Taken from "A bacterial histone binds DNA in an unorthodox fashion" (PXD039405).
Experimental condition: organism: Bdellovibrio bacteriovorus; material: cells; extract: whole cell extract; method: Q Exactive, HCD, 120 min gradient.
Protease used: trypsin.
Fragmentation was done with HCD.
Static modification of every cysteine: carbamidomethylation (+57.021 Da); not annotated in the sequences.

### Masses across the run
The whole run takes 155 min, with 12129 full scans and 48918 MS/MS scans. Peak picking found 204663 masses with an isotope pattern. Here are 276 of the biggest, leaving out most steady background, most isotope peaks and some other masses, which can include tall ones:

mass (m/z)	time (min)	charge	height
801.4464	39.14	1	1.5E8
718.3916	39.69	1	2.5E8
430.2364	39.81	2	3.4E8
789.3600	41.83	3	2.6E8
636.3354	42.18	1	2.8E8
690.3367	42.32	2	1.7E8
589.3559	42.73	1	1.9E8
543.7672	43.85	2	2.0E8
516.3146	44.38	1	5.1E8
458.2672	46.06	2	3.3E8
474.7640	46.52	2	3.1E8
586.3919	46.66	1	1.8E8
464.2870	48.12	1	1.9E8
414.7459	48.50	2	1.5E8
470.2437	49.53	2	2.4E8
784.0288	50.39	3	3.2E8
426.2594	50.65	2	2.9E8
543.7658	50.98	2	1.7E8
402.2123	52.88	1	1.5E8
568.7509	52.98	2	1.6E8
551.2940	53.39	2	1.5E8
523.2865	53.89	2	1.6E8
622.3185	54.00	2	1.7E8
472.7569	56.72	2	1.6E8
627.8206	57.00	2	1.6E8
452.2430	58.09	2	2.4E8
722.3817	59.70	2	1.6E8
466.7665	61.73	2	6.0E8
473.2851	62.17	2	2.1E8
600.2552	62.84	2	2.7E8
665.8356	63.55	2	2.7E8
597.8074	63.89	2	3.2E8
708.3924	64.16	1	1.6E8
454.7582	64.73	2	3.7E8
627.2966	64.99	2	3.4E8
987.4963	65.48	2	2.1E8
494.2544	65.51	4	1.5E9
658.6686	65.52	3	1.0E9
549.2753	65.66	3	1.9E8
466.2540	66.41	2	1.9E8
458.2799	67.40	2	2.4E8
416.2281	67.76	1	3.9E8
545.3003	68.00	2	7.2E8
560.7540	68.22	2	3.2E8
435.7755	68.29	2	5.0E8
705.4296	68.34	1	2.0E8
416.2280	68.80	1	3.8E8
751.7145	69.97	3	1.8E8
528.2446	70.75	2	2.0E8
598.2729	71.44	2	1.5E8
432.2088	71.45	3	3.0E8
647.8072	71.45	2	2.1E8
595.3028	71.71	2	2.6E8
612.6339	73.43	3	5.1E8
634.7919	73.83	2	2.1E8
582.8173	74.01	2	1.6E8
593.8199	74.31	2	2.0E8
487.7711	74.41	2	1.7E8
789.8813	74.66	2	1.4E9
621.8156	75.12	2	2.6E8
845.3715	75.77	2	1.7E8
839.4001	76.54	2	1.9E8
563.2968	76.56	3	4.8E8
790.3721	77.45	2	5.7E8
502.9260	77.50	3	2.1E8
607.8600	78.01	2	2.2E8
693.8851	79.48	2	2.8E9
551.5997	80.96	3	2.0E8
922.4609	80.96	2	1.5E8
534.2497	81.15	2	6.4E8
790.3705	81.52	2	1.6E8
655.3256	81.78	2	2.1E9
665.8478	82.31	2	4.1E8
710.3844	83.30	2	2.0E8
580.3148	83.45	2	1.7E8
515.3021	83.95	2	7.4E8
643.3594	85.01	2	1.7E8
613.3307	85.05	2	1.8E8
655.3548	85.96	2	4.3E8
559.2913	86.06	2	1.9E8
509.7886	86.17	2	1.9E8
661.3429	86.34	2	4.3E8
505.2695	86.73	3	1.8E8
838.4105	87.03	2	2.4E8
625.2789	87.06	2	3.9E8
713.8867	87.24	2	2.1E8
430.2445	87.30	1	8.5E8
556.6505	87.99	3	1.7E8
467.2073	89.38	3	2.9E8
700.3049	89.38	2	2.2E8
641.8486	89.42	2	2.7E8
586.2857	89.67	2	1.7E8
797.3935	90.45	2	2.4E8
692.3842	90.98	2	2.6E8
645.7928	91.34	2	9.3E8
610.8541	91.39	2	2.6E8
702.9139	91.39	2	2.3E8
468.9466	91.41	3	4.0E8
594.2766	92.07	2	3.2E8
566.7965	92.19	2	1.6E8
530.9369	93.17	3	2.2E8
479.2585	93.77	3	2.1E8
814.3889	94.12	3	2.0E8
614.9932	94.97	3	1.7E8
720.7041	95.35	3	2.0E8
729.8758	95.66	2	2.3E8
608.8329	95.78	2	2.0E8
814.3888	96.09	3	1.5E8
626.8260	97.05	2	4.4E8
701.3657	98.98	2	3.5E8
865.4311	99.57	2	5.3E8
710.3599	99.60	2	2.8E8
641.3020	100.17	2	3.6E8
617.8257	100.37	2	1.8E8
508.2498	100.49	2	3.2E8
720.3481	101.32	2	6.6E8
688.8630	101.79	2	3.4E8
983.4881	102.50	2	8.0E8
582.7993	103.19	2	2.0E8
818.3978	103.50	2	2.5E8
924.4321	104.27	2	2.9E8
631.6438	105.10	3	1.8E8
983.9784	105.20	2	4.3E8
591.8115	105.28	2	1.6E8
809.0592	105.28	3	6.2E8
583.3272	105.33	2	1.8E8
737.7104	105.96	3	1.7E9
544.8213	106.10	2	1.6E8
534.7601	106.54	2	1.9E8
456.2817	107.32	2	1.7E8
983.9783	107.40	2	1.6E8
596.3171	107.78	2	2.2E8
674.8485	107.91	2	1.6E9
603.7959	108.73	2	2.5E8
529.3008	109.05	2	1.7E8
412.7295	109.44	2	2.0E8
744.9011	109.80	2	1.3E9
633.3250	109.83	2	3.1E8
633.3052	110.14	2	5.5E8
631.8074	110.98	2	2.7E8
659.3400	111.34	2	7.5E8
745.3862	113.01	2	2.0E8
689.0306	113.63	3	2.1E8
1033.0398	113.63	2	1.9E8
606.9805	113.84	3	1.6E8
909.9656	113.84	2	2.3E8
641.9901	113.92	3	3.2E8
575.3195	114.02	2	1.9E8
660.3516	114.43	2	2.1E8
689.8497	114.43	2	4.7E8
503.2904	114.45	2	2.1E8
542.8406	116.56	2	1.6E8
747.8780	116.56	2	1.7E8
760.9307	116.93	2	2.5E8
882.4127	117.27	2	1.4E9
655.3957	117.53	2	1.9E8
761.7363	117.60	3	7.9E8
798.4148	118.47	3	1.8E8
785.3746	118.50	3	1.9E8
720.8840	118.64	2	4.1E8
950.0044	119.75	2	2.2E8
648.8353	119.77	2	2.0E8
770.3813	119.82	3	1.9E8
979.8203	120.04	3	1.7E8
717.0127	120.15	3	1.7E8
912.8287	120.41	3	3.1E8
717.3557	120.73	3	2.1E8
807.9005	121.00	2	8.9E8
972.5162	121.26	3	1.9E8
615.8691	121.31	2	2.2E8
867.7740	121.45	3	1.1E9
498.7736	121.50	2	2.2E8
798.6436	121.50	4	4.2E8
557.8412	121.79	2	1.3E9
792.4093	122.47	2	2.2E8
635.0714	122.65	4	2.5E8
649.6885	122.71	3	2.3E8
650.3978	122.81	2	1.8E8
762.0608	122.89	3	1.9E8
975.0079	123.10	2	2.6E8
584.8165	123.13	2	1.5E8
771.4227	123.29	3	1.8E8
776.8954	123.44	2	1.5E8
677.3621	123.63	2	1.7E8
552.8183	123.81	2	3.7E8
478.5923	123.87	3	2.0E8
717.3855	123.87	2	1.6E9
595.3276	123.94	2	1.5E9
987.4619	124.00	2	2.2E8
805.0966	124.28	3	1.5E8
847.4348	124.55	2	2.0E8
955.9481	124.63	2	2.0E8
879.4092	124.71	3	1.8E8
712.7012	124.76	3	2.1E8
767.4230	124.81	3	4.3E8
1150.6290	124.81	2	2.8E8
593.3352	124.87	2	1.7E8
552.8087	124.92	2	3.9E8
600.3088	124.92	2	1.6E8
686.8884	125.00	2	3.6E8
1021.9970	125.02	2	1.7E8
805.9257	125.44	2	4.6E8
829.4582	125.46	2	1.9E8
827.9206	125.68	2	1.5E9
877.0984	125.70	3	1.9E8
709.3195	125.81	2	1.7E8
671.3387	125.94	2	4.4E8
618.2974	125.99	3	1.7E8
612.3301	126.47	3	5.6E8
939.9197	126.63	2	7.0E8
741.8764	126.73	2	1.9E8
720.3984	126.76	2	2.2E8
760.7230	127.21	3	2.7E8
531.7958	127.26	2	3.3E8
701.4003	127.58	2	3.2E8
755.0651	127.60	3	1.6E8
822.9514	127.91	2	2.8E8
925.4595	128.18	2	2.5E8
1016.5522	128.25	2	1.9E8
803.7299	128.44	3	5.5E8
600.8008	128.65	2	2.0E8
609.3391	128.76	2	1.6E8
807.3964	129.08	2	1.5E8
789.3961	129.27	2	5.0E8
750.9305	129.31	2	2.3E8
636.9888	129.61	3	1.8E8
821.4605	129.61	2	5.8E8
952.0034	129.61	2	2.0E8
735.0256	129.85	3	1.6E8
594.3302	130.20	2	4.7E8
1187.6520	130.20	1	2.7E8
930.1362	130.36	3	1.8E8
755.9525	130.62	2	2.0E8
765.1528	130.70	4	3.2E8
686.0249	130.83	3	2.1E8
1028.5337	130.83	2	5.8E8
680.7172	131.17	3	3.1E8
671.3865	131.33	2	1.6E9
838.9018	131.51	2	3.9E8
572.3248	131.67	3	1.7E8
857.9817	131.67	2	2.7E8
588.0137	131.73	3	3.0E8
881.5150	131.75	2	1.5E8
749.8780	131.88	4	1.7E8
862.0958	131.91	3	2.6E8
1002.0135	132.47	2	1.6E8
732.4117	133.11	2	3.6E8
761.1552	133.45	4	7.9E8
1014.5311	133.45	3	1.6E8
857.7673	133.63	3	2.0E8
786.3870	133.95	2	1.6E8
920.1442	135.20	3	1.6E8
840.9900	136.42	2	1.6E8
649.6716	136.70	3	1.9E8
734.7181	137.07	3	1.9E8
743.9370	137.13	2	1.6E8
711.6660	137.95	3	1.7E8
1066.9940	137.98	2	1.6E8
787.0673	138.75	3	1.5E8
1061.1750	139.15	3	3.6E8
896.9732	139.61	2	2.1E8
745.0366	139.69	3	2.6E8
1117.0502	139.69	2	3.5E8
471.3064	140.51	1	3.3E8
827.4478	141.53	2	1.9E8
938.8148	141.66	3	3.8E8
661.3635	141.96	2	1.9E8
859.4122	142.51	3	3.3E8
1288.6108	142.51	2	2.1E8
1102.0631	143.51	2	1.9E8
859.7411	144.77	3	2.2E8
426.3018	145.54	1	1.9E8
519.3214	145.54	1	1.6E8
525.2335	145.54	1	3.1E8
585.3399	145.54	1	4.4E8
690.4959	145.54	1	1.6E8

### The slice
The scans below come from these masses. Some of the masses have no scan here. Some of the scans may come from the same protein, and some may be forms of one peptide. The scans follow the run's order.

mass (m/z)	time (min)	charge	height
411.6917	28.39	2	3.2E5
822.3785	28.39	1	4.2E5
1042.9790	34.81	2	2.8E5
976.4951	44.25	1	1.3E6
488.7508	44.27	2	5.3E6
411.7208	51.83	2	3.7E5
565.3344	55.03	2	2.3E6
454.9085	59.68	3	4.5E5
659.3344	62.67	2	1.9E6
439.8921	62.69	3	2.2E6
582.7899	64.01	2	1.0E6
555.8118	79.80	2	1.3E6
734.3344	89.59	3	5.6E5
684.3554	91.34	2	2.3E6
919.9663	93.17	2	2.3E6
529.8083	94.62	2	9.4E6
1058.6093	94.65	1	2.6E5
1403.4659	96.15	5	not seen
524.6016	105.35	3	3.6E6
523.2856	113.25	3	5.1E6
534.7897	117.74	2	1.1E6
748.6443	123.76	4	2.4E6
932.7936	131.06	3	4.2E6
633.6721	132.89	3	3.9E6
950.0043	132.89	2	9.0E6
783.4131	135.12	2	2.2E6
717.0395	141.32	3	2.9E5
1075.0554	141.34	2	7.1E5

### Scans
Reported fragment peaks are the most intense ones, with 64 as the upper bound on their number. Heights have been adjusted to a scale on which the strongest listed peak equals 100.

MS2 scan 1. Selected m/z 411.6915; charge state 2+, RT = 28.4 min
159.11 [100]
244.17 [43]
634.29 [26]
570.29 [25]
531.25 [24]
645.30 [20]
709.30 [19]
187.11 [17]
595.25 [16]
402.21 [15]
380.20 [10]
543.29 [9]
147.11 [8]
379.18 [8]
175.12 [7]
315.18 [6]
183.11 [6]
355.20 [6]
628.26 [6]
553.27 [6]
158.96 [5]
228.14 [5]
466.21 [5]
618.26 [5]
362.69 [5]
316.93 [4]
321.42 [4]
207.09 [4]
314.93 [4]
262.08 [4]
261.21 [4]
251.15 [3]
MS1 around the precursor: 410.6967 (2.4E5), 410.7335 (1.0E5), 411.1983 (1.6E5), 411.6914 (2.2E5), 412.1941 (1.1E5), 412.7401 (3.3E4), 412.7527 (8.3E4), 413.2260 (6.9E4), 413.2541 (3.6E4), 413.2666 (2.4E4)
Peptide: LNESGM[Oxidation]R (prob. 90%)
From: Imidazole glycerol phosphate synthase subunit HisH (hisH, P60597)
Peak labels: y1 = 175.12, b2 = 228.14, y3-CH4SO = 315.18, y3 = 379.18, y4-CH4SO = 402.21, y4 = 466.21, y5-CH4SO = 531.25, y5 = 595.25, y6-CH4SO = 645.30, y6 = 709.30

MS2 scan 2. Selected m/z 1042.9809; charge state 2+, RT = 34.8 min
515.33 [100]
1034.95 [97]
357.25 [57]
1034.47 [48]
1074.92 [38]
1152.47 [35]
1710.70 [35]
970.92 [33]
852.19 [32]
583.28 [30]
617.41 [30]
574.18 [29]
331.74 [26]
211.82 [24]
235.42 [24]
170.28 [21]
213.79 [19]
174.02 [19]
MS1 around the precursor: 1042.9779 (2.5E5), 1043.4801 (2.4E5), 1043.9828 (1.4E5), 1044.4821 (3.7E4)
Peptide: no reliable match

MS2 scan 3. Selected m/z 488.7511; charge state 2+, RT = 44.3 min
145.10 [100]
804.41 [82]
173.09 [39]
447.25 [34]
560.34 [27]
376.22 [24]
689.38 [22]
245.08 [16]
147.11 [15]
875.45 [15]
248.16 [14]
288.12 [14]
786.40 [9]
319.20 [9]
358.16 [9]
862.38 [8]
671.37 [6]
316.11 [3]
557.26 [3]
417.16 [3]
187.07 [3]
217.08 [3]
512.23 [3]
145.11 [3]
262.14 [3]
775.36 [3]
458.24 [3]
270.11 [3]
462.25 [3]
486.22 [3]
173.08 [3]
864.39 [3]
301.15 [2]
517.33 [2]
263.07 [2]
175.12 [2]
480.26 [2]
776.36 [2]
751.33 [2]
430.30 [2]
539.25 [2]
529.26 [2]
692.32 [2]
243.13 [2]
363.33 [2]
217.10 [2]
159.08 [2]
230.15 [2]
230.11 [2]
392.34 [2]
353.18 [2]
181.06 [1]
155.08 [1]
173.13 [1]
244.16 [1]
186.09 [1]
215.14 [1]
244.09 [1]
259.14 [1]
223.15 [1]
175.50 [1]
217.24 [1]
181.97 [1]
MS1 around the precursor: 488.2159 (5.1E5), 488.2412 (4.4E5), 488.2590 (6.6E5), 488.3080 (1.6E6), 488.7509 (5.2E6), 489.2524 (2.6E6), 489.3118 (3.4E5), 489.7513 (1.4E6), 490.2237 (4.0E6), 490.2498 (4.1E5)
Peptide: TADELAGATK (prob. 99%)
From: Imidazole glycerol phosphate synthase subunit HisH (hisH, P60597)
Peak labels: a2 = 145.10, y1 = 147.11, b2-H2O = 155.08, internal AD-CO = 159.08, b2 = 173.09, internal AD = 187.07, internal EL-CO = 215.14, internal DE-CO = 217.08, internal GAT = 230.11, y2-H2O = 230.15, internal EL = 243.13, internal DE = 245.08, y2 = 248.16, b3-H2O = 270.11, b3 = 288.12, internal AGAT = 301.15, internal ADE = 316.11, y3 = 319.20, internal DEL = 358.16, y4 = 376.22, b4 = 417.16, y5 = 447.25, b5-H2O = 512.23, y6 = 560.34, y7-H2O = 671.37, y7 = 689.38, y8-H2O = 786.40, y8 = 804.41, y9 = 875.45

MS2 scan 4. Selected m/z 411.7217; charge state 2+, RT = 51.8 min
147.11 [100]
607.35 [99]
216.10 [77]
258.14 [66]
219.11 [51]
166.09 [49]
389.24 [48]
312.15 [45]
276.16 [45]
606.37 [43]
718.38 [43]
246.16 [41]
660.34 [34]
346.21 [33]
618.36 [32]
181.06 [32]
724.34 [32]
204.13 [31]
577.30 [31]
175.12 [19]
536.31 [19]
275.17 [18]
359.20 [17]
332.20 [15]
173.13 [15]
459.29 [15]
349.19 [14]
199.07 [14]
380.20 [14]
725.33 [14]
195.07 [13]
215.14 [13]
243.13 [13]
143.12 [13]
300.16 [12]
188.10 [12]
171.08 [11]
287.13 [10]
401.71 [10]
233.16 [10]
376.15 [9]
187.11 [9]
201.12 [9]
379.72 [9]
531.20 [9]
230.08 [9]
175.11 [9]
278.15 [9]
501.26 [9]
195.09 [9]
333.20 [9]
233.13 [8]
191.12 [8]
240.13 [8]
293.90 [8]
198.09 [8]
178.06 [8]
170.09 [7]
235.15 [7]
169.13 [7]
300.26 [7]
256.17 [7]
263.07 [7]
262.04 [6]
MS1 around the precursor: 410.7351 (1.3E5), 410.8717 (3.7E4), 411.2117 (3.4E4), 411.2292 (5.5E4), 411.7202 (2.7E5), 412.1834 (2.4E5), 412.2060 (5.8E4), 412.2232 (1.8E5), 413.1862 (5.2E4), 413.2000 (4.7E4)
Peptide: SQAFLEK (prob. 99%)
From: Uncharacterized protein (Bd2681, Q6MJT7)
Peak labels: y1 = 147.11, a2 = 188.10, b2-H2O = 198.09, b2-NH3 = 199.07, b2 = 216.10, y2-H2O = 258.14, y2 = 276.16, b3 = 287.13, internal AFL = 332.20, y6-H2O^2 = 359.20, y3 = 389.24, y4 = 536.31, y5 = 607.35, y6-NH3 = 718.38

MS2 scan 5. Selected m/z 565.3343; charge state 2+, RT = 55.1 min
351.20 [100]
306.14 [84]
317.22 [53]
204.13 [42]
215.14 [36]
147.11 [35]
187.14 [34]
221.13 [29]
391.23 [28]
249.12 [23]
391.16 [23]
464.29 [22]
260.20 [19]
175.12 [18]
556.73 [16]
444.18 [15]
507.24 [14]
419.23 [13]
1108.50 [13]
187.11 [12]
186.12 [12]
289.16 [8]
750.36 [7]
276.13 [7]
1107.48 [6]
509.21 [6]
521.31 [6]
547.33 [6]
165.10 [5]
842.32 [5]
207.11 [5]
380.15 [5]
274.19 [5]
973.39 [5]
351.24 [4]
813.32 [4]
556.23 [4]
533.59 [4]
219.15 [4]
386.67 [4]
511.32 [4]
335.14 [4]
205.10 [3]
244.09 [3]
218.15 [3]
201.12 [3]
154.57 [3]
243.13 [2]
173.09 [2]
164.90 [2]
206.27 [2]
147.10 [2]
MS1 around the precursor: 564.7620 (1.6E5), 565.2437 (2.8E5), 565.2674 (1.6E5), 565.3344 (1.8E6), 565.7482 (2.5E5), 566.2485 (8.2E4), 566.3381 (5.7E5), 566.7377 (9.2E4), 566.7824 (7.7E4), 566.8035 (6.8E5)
Peptide: unknown

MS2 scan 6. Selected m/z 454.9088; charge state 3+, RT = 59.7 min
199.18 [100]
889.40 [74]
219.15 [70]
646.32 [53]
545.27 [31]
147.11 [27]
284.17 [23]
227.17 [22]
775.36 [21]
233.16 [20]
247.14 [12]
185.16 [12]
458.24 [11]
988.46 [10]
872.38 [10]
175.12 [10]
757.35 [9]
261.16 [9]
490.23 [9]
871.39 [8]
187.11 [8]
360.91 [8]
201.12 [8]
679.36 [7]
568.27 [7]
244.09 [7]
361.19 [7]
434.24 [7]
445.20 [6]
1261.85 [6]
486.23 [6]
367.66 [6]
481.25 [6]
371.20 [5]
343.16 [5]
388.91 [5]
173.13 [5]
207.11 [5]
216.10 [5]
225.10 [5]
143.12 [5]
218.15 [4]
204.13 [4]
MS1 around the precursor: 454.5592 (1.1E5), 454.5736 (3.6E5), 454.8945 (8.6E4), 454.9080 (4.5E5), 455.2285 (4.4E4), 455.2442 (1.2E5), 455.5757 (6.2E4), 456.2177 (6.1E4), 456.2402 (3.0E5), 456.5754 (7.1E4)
Peptide: IIFVNETSSSHK as its M+1 isotope (prob. 99%)
From: Uncharacterized protein (Bd2681, Q6MJT7)
Peak labels: y1 = 147.11, a2 = 199.18, internal NE-CO = 216.10, internal FV-CO = 219.15, internal SH = 225.10, b2 = 227.17, internal IF-CO = 233.16, internal NE = 244.09, internal FV = 247.14, internal IF = 261.16, y2 = 284.17, internal VNE = 343.16, y3 = 371.20, y8^2 = 445.20, y4 = 458.24, y9-NH3^2 = 486.23, y5 = 545.27, y10^2 = 568.27, y6 = 646.32, y7-H2O = 757.35, y7 = 775.36, y8-H2O = 871.39, y8-NH3 = 872.38, y8 = 889.40, y9 = 988.46

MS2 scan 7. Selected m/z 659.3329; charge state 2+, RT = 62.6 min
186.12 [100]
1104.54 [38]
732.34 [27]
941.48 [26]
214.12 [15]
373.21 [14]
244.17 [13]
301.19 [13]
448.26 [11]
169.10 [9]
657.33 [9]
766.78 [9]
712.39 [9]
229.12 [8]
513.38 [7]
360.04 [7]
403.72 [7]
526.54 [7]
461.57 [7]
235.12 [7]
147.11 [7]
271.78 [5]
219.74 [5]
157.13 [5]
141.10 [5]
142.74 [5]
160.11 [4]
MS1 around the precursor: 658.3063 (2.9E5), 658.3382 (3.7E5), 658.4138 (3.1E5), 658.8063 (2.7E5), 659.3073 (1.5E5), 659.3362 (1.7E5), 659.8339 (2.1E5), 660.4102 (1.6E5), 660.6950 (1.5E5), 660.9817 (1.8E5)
Peptide: NVYGVQFHPEK (prob. 99%)
From: Imidazole glycerol phosphate synthase subunit HisH (hisH, P60597)
Peak labels: y1 = 147.11, a2 = 186.12, b2 = 214.12, internal HP = 235.12, y3 = 373.21, y5 = 657.33, y8 = 941.48, y9 = 1104.54

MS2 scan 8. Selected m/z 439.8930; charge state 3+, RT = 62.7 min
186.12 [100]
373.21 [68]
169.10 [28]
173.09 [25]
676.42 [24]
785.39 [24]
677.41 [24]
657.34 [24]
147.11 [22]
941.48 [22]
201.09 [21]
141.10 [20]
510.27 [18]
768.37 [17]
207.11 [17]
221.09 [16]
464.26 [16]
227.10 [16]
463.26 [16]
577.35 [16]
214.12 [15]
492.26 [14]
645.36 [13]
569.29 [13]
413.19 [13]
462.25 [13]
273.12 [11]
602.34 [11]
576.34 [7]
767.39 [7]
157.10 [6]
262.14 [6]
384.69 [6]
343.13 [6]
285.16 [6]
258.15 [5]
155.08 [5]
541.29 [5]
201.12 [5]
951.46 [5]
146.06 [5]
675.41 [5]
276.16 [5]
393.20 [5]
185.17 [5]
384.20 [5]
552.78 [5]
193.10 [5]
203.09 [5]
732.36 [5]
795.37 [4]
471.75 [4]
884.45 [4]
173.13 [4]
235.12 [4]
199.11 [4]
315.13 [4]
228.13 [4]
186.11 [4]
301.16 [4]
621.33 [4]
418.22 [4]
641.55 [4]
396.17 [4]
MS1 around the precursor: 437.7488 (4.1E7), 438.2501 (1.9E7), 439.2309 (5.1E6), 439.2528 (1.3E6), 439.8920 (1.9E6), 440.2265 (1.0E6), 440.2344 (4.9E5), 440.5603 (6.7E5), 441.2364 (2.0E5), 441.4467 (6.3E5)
Same neutral mass as scan 7, in a different charge state and at about the same time. Shared peaks include that scan's b2, y1, y3, y5 and y8.
Peptide: NVYGVQFHPEK (prob. 99%)
From: Imidazole glycerol phosphate synthase subunit HisH (hisH, P60597)
Peak labels: y1 = 147.11, internal GV = 157.10, a2 = 186.12, internal YG-CO = 193.10, internal PE-CO = 199.11, b2 = 214.12, internal YG = 221.09, internal PE = 227.10, internal VQ = 228.13, internal HP = 235.12, y2-H2O = 258.15, y2 = 276.16, y3 = 373.21, y6-H2O^2 = 384.20, y6-NH3^2 = 384.69, y6^2 = 393.20, internal QFH = 413.19, y8-H2O^2 = 462.25, y4-H2O = 492.26, y4 = 510.27, y9^2 = 552.78, y5 = 657.34, y6-H2O = 767.39, y6-NH3 = 768.37, y6 = 785.39, y7 = 884.45, y8 = 941.48

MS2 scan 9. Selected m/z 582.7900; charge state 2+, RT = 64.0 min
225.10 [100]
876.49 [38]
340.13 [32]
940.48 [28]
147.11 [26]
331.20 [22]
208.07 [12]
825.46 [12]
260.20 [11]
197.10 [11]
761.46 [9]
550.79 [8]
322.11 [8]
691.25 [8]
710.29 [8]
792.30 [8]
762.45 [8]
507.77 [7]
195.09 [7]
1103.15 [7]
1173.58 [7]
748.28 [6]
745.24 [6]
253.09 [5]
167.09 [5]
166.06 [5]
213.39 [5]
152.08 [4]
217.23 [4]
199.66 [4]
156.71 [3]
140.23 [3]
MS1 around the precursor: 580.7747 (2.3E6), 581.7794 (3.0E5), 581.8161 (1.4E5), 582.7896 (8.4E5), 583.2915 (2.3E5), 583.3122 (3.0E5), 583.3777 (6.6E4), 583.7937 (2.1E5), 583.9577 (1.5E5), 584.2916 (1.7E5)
Peptide: SHDFGM[Oxidation]TLLK (prob. 99%)
From: Imidazole glycerol phosphate synthase subunit HisH (hisH, P60597)
Peak labels: y1 = 147.11, a2 = 197.10, b2 = 225.10, internal HD = 253.09, y2 = 260.20, b3-H2O = 322.11, b3 = 340.13, b6 = 691.25, y7-CH4SO = 761.46, b7 = 792.30, y7 = 825.46, y8-CH4SO = 876.49, y8 = 940.48

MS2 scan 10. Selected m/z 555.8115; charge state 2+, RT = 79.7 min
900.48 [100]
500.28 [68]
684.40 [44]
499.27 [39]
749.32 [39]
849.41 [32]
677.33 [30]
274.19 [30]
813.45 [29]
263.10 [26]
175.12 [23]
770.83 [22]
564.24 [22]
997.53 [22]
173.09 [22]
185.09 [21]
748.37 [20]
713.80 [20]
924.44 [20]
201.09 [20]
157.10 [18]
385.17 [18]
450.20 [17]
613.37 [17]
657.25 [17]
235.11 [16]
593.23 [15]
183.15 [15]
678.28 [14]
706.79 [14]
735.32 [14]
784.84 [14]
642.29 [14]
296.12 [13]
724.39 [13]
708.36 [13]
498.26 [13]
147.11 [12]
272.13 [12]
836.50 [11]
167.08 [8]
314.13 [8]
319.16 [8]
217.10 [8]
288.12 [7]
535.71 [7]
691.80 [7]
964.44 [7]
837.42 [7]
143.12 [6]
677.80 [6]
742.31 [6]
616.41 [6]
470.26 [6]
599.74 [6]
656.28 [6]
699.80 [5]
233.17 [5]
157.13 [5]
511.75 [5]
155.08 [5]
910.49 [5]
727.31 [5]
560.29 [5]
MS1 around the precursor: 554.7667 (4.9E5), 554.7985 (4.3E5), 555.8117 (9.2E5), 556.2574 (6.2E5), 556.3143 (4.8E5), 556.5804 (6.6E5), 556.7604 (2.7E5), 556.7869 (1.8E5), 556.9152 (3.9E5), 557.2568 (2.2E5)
Peptide: IPSEALPEVR (prob. 99%)
From: Zn-dependent hydrolase (Bd0901, Q6MPF4)
Peak labels: y1 = 175.12, a2 = 183.15, y2 = 274.19, internal SEA = 288.12, internal PSE-H2O = 296.12, internal PSE = 314.13, internal PSEA = 385.17, a5 = 470.26, b5 = 498.26, y9^2 = 499.27, y4 = 500.28, y5 = 613.37, y6 = 684.40, y7 = 813.45, y8 = 900.48, y9 = 997.53
Further peaks fit a co-eluting peptide: FDTALNMGDK/2 at m/z 556.26, with y1 = 147.11, b2 = 263.10, y3 = 319.16, y4 = 450.20, y5 = 564.24, y6 = 677.33, y7 = 748.37, y8 = 849.41, y9 = 964.44

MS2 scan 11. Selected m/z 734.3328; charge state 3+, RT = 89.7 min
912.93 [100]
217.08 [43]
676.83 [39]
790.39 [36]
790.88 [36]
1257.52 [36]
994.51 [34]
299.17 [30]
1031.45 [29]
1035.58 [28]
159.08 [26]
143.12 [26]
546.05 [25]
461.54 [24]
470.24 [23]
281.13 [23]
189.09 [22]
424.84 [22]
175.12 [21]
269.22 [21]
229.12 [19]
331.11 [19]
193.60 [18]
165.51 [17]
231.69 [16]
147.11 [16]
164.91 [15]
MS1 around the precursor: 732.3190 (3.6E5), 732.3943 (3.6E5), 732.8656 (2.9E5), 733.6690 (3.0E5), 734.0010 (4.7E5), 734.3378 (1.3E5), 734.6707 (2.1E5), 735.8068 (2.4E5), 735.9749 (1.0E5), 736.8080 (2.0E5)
Peptide: no peptide assigned

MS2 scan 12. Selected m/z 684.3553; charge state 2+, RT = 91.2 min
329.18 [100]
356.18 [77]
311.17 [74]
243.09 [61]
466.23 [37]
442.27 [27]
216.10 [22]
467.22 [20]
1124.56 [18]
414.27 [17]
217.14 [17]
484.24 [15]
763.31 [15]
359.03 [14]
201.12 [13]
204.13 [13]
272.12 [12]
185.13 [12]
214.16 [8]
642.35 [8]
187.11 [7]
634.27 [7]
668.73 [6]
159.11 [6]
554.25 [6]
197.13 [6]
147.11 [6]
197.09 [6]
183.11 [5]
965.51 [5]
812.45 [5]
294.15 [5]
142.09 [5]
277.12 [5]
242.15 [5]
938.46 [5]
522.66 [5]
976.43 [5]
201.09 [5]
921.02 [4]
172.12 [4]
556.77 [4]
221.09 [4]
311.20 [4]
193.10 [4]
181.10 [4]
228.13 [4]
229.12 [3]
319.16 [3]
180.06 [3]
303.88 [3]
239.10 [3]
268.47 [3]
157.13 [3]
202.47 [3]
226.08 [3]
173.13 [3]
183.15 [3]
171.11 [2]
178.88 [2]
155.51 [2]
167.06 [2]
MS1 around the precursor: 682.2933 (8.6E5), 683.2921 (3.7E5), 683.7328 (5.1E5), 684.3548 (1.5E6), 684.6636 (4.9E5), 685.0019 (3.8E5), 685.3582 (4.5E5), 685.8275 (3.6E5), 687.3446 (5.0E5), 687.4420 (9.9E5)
Peptide: no peptide assigned

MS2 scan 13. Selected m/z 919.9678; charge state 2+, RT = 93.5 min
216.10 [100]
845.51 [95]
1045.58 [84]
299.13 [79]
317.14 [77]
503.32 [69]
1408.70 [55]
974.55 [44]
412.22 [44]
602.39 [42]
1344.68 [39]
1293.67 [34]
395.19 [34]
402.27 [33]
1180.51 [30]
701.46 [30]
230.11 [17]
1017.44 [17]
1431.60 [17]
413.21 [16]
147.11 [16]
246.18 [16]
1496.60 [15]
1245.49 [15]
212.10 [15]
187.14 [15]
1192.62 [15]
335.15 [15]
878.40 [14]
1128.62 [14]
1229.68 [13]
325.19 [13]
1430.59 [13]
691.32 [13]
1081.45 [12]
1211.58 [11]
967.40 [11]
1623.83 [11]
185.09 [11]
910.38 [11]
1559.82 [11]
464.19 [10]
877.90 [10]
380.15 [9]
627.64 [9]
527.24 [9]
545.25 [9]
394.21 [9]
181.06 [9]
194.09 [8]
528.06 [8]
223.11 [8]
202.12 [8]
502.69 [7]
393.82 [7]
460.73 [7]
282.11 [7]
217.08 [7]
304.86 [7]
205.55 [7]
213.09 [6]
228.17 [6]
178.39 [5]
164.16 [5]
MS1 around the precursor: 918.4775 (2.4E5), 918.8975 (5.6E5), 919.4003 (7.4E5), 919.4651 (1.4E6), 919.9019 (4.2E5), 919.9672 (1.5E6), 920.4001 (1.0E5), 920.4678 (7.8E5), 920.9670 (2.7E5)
Peptide: no peptide assigned

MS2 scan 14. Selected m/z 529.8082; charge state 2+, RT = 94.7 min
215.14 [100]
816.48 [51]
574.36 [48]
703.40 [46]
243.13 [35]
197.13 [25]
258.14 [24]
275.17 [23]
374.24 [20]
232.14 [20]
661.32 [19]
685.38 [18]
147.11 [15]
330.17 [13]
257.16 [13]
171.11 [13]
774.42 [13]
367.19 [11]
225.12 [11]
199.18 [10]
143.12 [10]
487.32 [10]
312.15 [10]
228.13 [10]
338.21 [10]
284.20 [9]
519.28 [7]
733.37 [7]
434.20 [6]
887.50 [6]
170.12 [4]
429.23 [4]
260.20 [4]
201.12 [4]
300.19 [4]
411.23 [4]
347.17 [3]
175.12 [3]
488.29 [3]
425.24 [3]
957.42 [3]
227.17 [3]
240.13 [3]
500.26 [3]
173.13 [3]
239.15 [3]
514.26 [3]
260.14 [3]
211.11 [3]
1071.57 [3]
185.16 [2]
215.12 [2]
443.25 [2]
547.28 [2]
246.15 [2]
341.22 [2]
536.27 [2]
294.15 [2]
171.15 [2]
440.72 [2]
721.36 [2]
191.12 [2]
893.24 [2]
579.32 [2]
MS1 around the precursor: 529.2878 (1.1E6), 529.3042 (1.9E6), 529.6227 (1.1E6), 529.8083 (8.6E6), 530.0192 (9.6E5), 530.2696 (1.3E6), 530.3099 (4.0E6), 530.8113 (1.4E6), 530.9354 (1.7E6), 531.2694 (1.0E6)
Peptide: EILESLVQK (prob. 99%)
From: Imidazole glycerol phosphate synthase subunit HisH (hisH, P60597)
Peak labels: y1 = 147.11, internal SL-CO = 173.13, internal IL-CO = 199.18, internal SL = 201.12, a2 = 215.14, b2-H2O = 225.12, internal IL = 227.17, internal VQ = 228.13, b2 = 243.13, y2-H2O = 257.16, y2-NH3 = 258.14, y2 = 275.17, internal SLV = 300.19, internal LES-H2O = 312.15, internal LES = 330.17, b3-H2O = 338.21, internal LVQ = 341.22, y3 = 374.24, internal ESLV = 429.23, internal ILES = 443.25, y4 = 487.32, y5 = 574.36, y6 = 703.40, y7 = 816.48

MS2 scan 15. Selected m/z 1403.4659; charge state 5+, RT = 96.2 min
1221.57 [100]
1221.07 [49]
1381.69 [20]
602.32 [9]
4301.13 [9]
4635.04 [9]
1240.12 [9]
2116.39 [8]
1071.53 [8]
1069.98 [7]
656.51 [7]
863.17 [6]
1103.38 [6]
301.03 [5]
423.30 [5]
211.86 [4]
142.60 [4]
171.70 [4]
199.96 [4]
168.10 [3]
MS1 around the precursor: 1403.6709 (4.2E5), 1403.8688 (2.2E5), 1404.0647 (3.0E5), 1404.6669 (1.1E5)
Peptide: no confident match

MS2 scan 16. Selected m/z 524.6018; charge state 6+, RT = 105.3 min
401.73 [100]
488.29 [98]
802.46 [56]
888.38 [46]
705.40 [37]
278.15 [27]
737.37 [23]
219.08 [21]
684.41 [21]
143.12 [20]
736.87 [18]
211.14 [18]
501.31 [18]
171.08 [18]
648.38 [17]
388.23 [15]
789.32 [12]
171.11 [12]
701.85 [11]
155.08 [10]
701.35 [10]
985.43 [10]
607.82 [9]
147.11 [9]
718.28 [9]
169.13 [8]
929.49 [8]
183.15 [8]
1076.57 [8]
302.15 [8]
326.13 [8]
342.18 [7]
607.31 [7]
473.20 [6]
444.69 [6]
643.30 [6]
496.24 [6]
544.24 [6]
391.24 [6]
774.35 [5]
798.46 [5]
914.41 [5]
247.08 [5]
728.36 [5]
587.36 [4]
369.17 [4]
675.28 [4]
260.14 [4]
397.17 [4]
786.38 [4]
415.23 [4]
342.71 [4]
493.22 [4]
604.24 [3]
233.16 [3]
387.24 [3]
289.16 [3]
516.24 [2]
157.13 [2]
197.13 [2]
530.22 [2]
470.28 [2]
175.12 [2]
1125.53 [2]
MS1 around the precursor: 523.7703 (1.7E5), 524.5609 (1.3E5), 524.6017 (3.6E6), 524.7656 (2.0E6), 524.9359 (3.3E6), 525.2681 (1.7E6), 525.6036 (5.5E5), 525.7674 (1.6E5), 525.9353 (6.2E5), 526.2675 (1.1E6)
Peptide: unidentified

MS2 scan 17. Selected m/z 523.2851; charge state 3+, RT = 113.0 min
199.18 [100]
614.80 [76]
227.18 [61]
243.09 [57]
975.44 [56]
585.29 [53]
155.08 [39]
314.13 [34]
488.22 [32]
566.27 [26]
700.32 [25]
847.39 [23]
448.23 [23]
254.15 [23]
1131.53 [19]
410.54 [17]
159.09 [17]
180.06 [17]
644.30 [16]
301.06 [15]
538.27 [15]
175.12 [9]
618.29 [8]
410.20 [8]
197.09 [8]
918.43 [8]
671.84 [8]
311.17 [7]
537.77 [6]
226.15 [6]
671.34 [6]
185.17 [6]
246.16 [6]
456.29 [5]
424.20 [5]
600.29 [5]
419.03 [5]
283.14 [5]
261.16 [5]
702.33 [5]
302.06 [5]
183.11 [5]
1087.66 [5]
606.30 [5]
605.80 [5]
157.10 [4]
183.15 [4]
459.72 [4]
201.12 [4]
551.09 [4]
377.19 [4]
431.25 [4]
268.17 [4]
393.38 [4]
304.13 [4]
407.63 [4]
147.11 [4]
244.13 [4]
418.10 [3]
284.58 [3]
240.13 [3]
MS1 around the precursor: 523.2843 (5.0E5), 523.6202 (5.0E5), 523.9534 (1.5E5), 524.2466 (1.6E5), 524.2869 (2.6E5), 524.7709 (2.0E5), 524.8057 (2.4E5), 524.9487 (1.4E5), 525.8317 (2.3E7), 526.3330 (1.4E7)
Peptide: IILPGVGAFDHAMAR (prob. 99%)
From: Imidazole glycerol phosphate synthase subunit HisH (hisH, P60597)
Peak labels: internal PG = 155.08, internal GV = 157.10, y1 = 175.12, a2 = 199.18, b2 = 227.18, y2 = 246.16, internal PGV = 254.15, internal LPG = 268.17, internal PGVG = 311.17, y3 = 377.19, y12^3 = 410.20, y7^2 = 424.20, y4 = 448.23, y8^2 = 459.72, y9^2 = 488.22, y10^2 = 537.77, y11^2 = 566.27, y5 = 585.29, y12-H2O^2 = 605.80, y12-H2O^2 isotope = 606.30, y12^2 = 614.80, y13^2 = 671.34, y13^2 isotope = 671.84, y6 = 700.32, y7 = 847.39, y8 = 918.43, y9 = 975.44, y11 = 1131.53

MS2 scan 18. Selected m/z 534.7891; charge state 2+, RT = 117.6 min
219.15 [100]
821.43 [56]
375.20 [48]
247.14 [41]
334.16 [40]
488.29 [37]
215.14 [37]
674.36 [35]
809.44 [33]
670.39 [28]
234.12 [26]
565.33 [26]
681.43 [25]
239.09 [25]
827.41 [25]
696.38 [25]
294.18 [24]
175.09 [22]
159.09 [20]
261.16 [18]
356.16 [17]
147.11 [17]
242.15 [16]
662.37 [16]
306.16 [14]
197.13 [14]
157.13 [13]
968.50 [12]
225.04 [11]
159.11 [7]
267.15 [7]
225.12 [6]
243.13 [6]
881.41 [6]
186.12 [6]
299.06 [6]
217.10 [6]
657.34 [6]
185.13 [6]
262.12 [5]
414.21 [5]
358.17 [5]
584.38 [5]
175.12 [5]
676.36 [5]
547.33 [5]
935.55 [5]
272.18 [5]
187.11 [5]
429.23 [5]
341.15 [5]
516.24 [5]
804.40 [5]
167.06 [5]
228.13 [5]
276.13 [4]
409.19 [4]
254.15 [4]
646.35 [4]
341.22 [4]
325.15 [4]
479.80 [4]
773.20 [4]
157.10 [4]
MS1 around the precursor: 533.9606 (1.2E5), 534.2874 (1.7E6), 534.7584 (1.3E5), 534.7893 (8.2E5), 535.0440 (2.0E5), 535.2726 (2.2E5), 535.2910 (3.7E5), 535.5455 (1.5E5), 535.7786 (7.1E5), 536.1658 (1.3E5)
Peptide: unassigned
Several fragments fit a peptide of similar m/z: VFFWINNK/2 at m/z 534.29, with y1 = 147.11, b2 = 247.14, y2 = 261.16, y3 = 375.20, y4 = 488.29, y5 = 674.36, y6 = 821.43, y7 = 968.50

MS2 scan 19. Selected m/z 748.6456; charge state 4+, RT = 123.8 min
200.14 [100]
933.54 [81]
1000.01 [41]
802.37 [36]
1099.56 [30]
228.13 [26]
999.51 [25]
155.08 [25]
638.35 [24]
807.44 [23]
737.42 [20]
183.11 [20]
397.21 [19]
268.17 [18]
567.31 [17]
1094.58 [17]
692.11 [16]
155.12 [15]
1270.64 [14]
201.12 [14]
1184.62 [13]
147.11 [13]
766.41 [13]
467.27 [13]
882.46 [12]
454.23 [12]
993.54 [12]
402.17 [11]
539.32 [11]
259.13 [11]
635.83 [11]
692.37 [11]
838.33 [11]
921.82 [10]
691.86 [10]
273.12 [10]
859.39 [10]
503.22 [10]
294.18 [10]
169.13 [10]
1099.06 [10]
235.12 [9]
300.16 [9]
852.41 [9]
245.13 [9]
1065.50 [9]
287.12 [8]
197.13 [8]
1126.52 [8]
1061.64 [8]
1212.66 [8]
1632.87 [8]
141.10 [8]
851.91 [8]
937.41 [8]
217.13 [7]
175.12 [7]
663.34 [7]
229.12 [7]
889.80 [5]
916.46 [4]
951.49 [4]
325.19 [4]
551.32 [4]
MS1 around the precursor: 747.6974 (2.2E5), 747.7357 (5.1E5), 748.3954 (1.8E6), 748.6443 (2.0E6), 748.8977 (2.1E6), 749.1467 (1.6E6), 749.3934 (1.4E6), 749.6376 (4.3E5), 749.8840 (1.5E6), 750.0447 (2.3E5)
Peptide: NIPGLEGIAQPHMGWNDVKPVVSSGLFK as its M+1 isotope (prob. 90%)
From: Imidazole glycerol phosphate synthase subunit HisH (hisH, P60597)
Peak labels: y1 = 147.11, a2 = 200.14, b2 = 228.13, internal IPG = 268.17, y2 = 294.18, internal GLE = 300.16, b3 = 325.19, internal PGLE = 397.21, internal PGLEG = 454.23, y9^2 = 467.27, y5 = 551.32, internal PGLEGI = 567.31, y6 = 638.35, b7-H2O = 663.34, y7 = 737.42, y16^2 = 882.46, y26^3 = 921.82, y9 = 933.54, b10 = 993.54, y18^2 = 999.51, y18^2 isotope = 1000.01, y10 = 1061.64, y20^2 = 1099.06, y20^2 isotope = 1099.56, y15 = 1632.87

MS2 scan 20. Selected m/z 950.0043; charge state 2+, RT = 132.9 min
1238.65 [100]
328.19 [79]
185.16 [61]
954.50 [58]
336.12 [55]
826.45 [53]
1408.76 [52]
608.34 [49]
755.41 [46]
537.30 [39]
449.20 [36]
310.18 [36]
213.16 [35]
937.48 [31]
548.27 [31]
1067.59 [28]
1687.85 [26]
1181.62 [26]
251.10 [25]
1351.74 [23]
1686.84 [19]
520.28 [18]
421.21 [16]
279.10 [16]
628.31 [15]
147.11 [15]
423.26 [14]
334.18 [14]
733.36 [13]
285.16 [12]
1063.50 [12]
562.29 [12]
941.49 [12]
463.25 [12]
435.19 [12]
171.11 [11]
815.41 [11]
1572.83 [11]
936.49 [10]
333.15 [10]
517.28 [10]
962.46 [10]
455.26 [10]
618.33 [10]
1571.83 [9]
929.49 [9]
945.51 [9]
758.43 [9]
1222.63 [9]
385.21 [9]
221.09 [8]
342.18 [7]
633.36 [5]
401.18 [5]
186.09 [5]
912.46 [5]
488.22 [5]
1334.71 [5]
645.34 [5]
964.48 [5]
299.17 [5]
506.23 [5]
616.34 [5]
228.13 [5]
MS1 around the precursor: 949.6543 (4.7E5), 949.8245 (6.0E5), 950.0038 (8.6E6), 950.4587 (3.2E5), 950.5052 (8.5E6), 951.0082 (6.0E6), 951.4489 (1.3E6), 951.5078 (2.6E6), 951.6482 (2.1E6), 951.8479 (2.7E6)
Peptide: IVDYGLGNIQAFANLYK (prob. 99%)
From: Imidazole glycerol phosphate synthase subunit HisH (hisH, P60597)
Peak labels: y1 = 147.11, internal GL = 171.11, a2 = 185.16, internal AN = 186.09, b2 = 213.16, internal YG = 221.09, internal NI = 228.13, internal DY-CO = 251.10, internal DY = 279.10, internal LGN = 285.16, internal ANL = 299.17, y2 = 310.18, b3 = 328.19, internal FAN = 333.15, internal YGL = 334.18, internal DYG = 336.12, y3 = 423.26, internal VDYG = 435.19, internal DYGL = 449.20, y4-NH3 = 520.28, y4 = 537.30, b5 = 548.27, y5 = 608.34, y6 = 755.41, y7 = 826.45, y8-NH3 = 937.48, prec-NH3^2 = 941.49, b9 = 945.51, y8 = 954.50, y9 = 1067.59, y10 = 1181.62, y11 = 1238.65, y12-NH3 = 1334.71, y12 = 1351.74, y13 = 1408.76, y14 = 1571.83, y14 isotope = 1572.83, y15 = 1686.84, y15 isotope = 1687.85

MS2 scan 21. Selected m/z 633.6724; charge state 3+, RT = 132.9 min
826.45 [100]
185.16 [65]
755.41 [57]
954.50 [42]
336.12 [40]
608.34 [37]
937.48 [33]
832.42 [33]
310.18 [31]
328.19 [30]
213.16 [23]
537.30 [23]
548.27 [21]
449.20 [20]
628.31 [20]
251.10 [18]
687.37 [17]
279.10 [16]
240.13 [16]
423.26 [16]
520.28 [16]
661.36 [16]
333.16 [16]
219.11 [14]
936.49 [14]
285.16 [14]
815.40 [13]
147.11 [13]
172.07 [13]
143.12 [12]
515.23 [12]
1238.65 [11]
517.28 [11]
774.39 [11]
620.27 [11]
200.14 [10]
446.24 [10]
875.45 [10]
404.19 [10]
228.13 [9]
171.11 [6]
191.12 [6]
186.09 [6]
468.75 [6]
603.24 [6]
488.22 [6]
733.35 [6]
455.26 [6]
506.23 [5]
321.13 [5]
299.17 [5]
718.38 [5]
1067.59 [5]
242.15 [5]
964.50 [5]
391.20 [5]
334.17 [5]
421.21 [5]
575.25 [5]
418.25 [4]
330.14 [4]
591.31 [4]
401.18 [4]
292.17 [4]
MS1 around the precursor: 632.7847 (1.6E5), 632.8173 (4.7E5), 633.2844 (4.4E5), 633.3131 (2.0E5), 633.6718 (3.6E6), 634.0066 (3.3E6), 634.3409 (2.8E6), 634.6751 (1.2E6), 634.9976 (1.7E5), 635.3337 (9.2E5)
Same neutral mass as scan 20, in a different charge state and at about the same time. Recurring here: that scan's y3, y4, y5, y6, y7, y8, y9 and y11.
Peptide: IVDYGLGNIQAFANLYK (prob. 99%)
From: Imidazole glycerol phosphate synthase subunit HisH (hisH, P60597)
Peak labels: internal GL-CO = 143.12, y1 = 147.11, internal GL = 171.11, internal GN = 172.07, a2 = 185.16, internal AN = 186.09, internal AF-CO = 191.12, internal NI-CO = 200.14, b2 = 213.16, internal AF = 219.11, internal NI = 228.13, internal IQ = 242.15, internal DY-CO = 251.10, internal DY = 279.10, internal LGN = 285.16, y2-H2O = 292.17, internal ANL = 299.17, y2 = 310.18, b3 = 328.19, internal FAN = 333.16, internal DYG = 336.12, internal NLY = 391.20, internal AFAN = 404.19, y3 = 423.26, internal FANL = 446.24, internal DYGL = 449.20, y4-NH3 = 520.28, y4 = 537.30, b5 = 548.27, y5 = 608.34, b6 = 661.36, b7 = 718.38, y6 = 755.41, b8-NH3 = 815.40, y7 = 826.45, b8 = 832.42, y8-NH3 = 937.48, y8 = 954.50, y9 = 1067.59, y11 = 1238.65

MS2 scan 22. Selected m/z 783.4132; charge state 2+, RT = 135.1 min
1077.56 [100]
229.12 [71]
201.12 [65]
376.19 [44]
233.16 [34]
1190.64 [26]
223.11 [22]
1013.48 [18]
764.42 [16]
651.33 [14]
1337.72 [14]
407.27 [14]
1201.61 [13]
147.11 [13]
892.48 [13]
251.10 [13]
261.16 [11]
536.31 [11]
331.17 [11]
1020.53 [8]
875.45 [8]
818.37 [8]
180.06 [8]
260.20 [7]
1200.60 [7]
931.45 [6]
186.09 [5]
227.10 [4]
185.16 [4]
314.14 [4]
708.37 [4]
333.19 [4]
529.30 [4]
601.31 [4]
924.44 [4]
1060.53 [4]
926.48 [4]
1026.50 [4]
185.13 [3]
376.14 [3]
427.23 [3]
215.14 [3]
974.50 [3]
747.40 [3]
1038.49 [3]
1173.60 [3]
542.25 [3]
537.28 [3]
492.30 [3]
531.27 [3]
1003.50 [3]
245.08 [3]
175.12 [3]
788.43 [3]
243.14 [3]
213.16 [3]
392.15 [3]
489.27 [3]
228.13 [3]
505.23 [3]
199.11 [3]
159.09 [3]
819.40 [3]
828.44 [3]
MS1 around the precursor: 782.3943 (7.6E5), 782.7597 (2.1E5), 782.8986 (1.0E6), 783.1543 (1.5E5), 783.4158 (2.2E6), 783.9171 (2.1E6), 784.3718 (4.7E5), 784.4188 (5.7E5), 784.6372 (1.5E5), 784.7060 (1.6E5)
Peptide: DIFIGQQLDEFIK (prob. 99%)
From: Uncharacterized protein (Bd2681, Q6MJT7)
Peak labels: y1 = 147.11, internal GQ = 186.09, a2 = 201.12, b2 = 229.12, internal IF-CO = 233.16, internal DE = 245.08, y2 = 260.20, internal IF = 261.16, internal GQQ = 314.14, b3 = 376.19, internal DEF = 392.15, y3 = 407.27, internal IGQQ = 427.23, b4 = 489.27, internal LDEF = 505.23, y4 = 536.31, y5 = 651.33, y6-NH3 = 747.40, y6 = 764.42, y7-NH3 = 875.45, y7 = 892.48, y8-NH3 = 1003.50, y8 = 1020.53, y9-NH3 = 1060.53, y9 = 1077.56, y10-NH3 = 1173.60, y10 = 1190.64, y11 = 1337.72

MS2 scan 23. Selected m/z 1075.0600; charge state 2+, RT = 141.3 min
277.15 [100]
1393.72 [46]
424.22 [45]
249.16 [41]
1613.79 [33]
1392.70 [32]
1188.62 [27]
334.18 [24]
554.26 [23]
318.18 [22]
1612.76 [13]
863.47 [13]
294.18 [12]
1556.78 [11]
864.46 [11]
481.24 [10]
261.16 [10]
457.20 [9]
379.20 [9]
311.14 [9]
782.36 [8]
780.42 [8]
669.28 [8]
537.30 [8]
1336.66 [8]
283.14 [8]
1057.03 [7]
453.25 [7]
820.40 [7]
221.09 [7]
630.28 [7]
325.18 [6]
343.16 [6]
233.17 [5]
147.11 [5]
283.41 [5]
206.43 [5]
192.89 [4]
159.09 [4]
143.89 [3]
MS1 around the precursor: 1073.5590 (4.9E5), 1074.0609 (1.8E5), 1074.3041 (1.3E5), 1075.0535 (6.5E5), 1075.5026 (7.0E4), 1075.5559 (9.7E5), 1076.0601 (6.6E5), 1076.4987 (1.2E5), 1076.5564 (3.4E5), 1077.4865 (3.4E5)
Peptide: IYFLGYGFDPINNDLIFK (prob. 90%)
From: Uncharacterized protein (Bd2681, Q6MJT7)
Peak labels: y1 = 147.11, internal GY = 221.09, internal FL-CO = 233.17, a2 = 249.16, internal FL = 261.16, b2 = 277.15, internal YF-CO = 283.14, y2 = 294.18, internal YF = 311.14, internal FLG = 318.18, internal PIN = 325.18, internal LGY = 334.18, internal NDL = 343.16, b3 = 424.22, internal INND = 457.20, internal YFLG = 481.24, b4 = 537.30, internal PINND = 554.26, y7 = 863.47, y10 = 1188.62, y12 = 1392.70

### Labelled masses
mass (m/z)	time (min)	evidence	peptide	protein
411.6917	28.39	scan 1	LNESGM[Oxidation]R	hisH
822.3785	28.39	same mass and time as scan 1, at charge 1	LNESGM[Oxidation]R	hisH
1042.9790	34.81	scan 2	unknown	-
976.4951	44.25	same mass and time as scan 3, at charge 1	TADELAGATK	hisH
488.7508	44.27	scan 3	TADELAGATK	hisH
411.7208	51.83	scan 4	SQAFLEK	Uncharacterized protein (Q6MJT7)
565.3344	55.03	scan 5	unknown	-
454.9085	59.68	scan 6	IIFVNETSSSHK as its M+1 isotope	Uncharacterized protein (Q6MJT7)
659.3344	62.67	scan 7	NVYGVQFHPEK	hisH
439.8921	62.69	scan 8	NVYGVQFHPEK	hisH
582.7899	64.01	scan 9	SHDFGM[Oxidation]TLLK	hisH
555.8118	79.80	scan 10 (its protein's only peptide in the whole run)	IPSEALPEVR	Zn-dependent hydrolase (Q6MPF4) (rests on one peptide)
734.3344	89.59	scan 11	unknown	-
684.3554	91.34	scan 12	unknown	-
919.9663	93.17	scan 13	unknown	-
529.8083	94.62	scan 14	EILESLVQK	hisH
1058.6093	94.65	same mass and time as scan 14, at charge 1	EILESLVQK	hisH
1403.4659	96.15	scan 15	unknown	-
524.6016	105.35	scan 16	unknown	-
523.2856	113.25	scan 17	IILPGVGAFDHAMAR	hisH
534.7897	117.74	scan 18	unknown	-
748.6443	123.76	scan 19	NIPGLEGIAQPHMGWNDVKPVVSSGLFK as its M+1 isotope	hisH
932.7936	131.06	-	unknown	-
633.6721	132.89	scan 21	IVDYGLGNIQAFANLYK	hisH
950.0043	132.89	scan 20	IVDYGLGNIQAFANLYK	hisH
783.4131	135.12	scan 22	DIFIGQQLDEFIK	Uncharacterized protein (Q6MJT7)
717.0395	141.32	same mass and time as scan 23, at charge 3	IYFLGYGFDPINNDLIFK	Uncharacterized protein (Q6MJT7)
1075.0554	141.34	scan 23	IYFLGYGFDPINNDLIFK	Uncharacterized protein (Q6MJT7)

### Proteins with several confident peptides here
- Scans 1, 3, 7, 8, 9, 14, 17, 19, 20 and 21: 8 peptides of Imidazole glycerol phosphate synthase subunit HisH (hisH, P60597). These scans cover residues 4-20, 31-71, 110-137 and 179-199 of its 204 residues.
- Scans 4, 6, 22 and 23: 4 peptides of Uncharacterized protein (Bd2681, Q6MJT7). These scans cover residues 40-58, 83-95 and 269-286 of its 366 residues.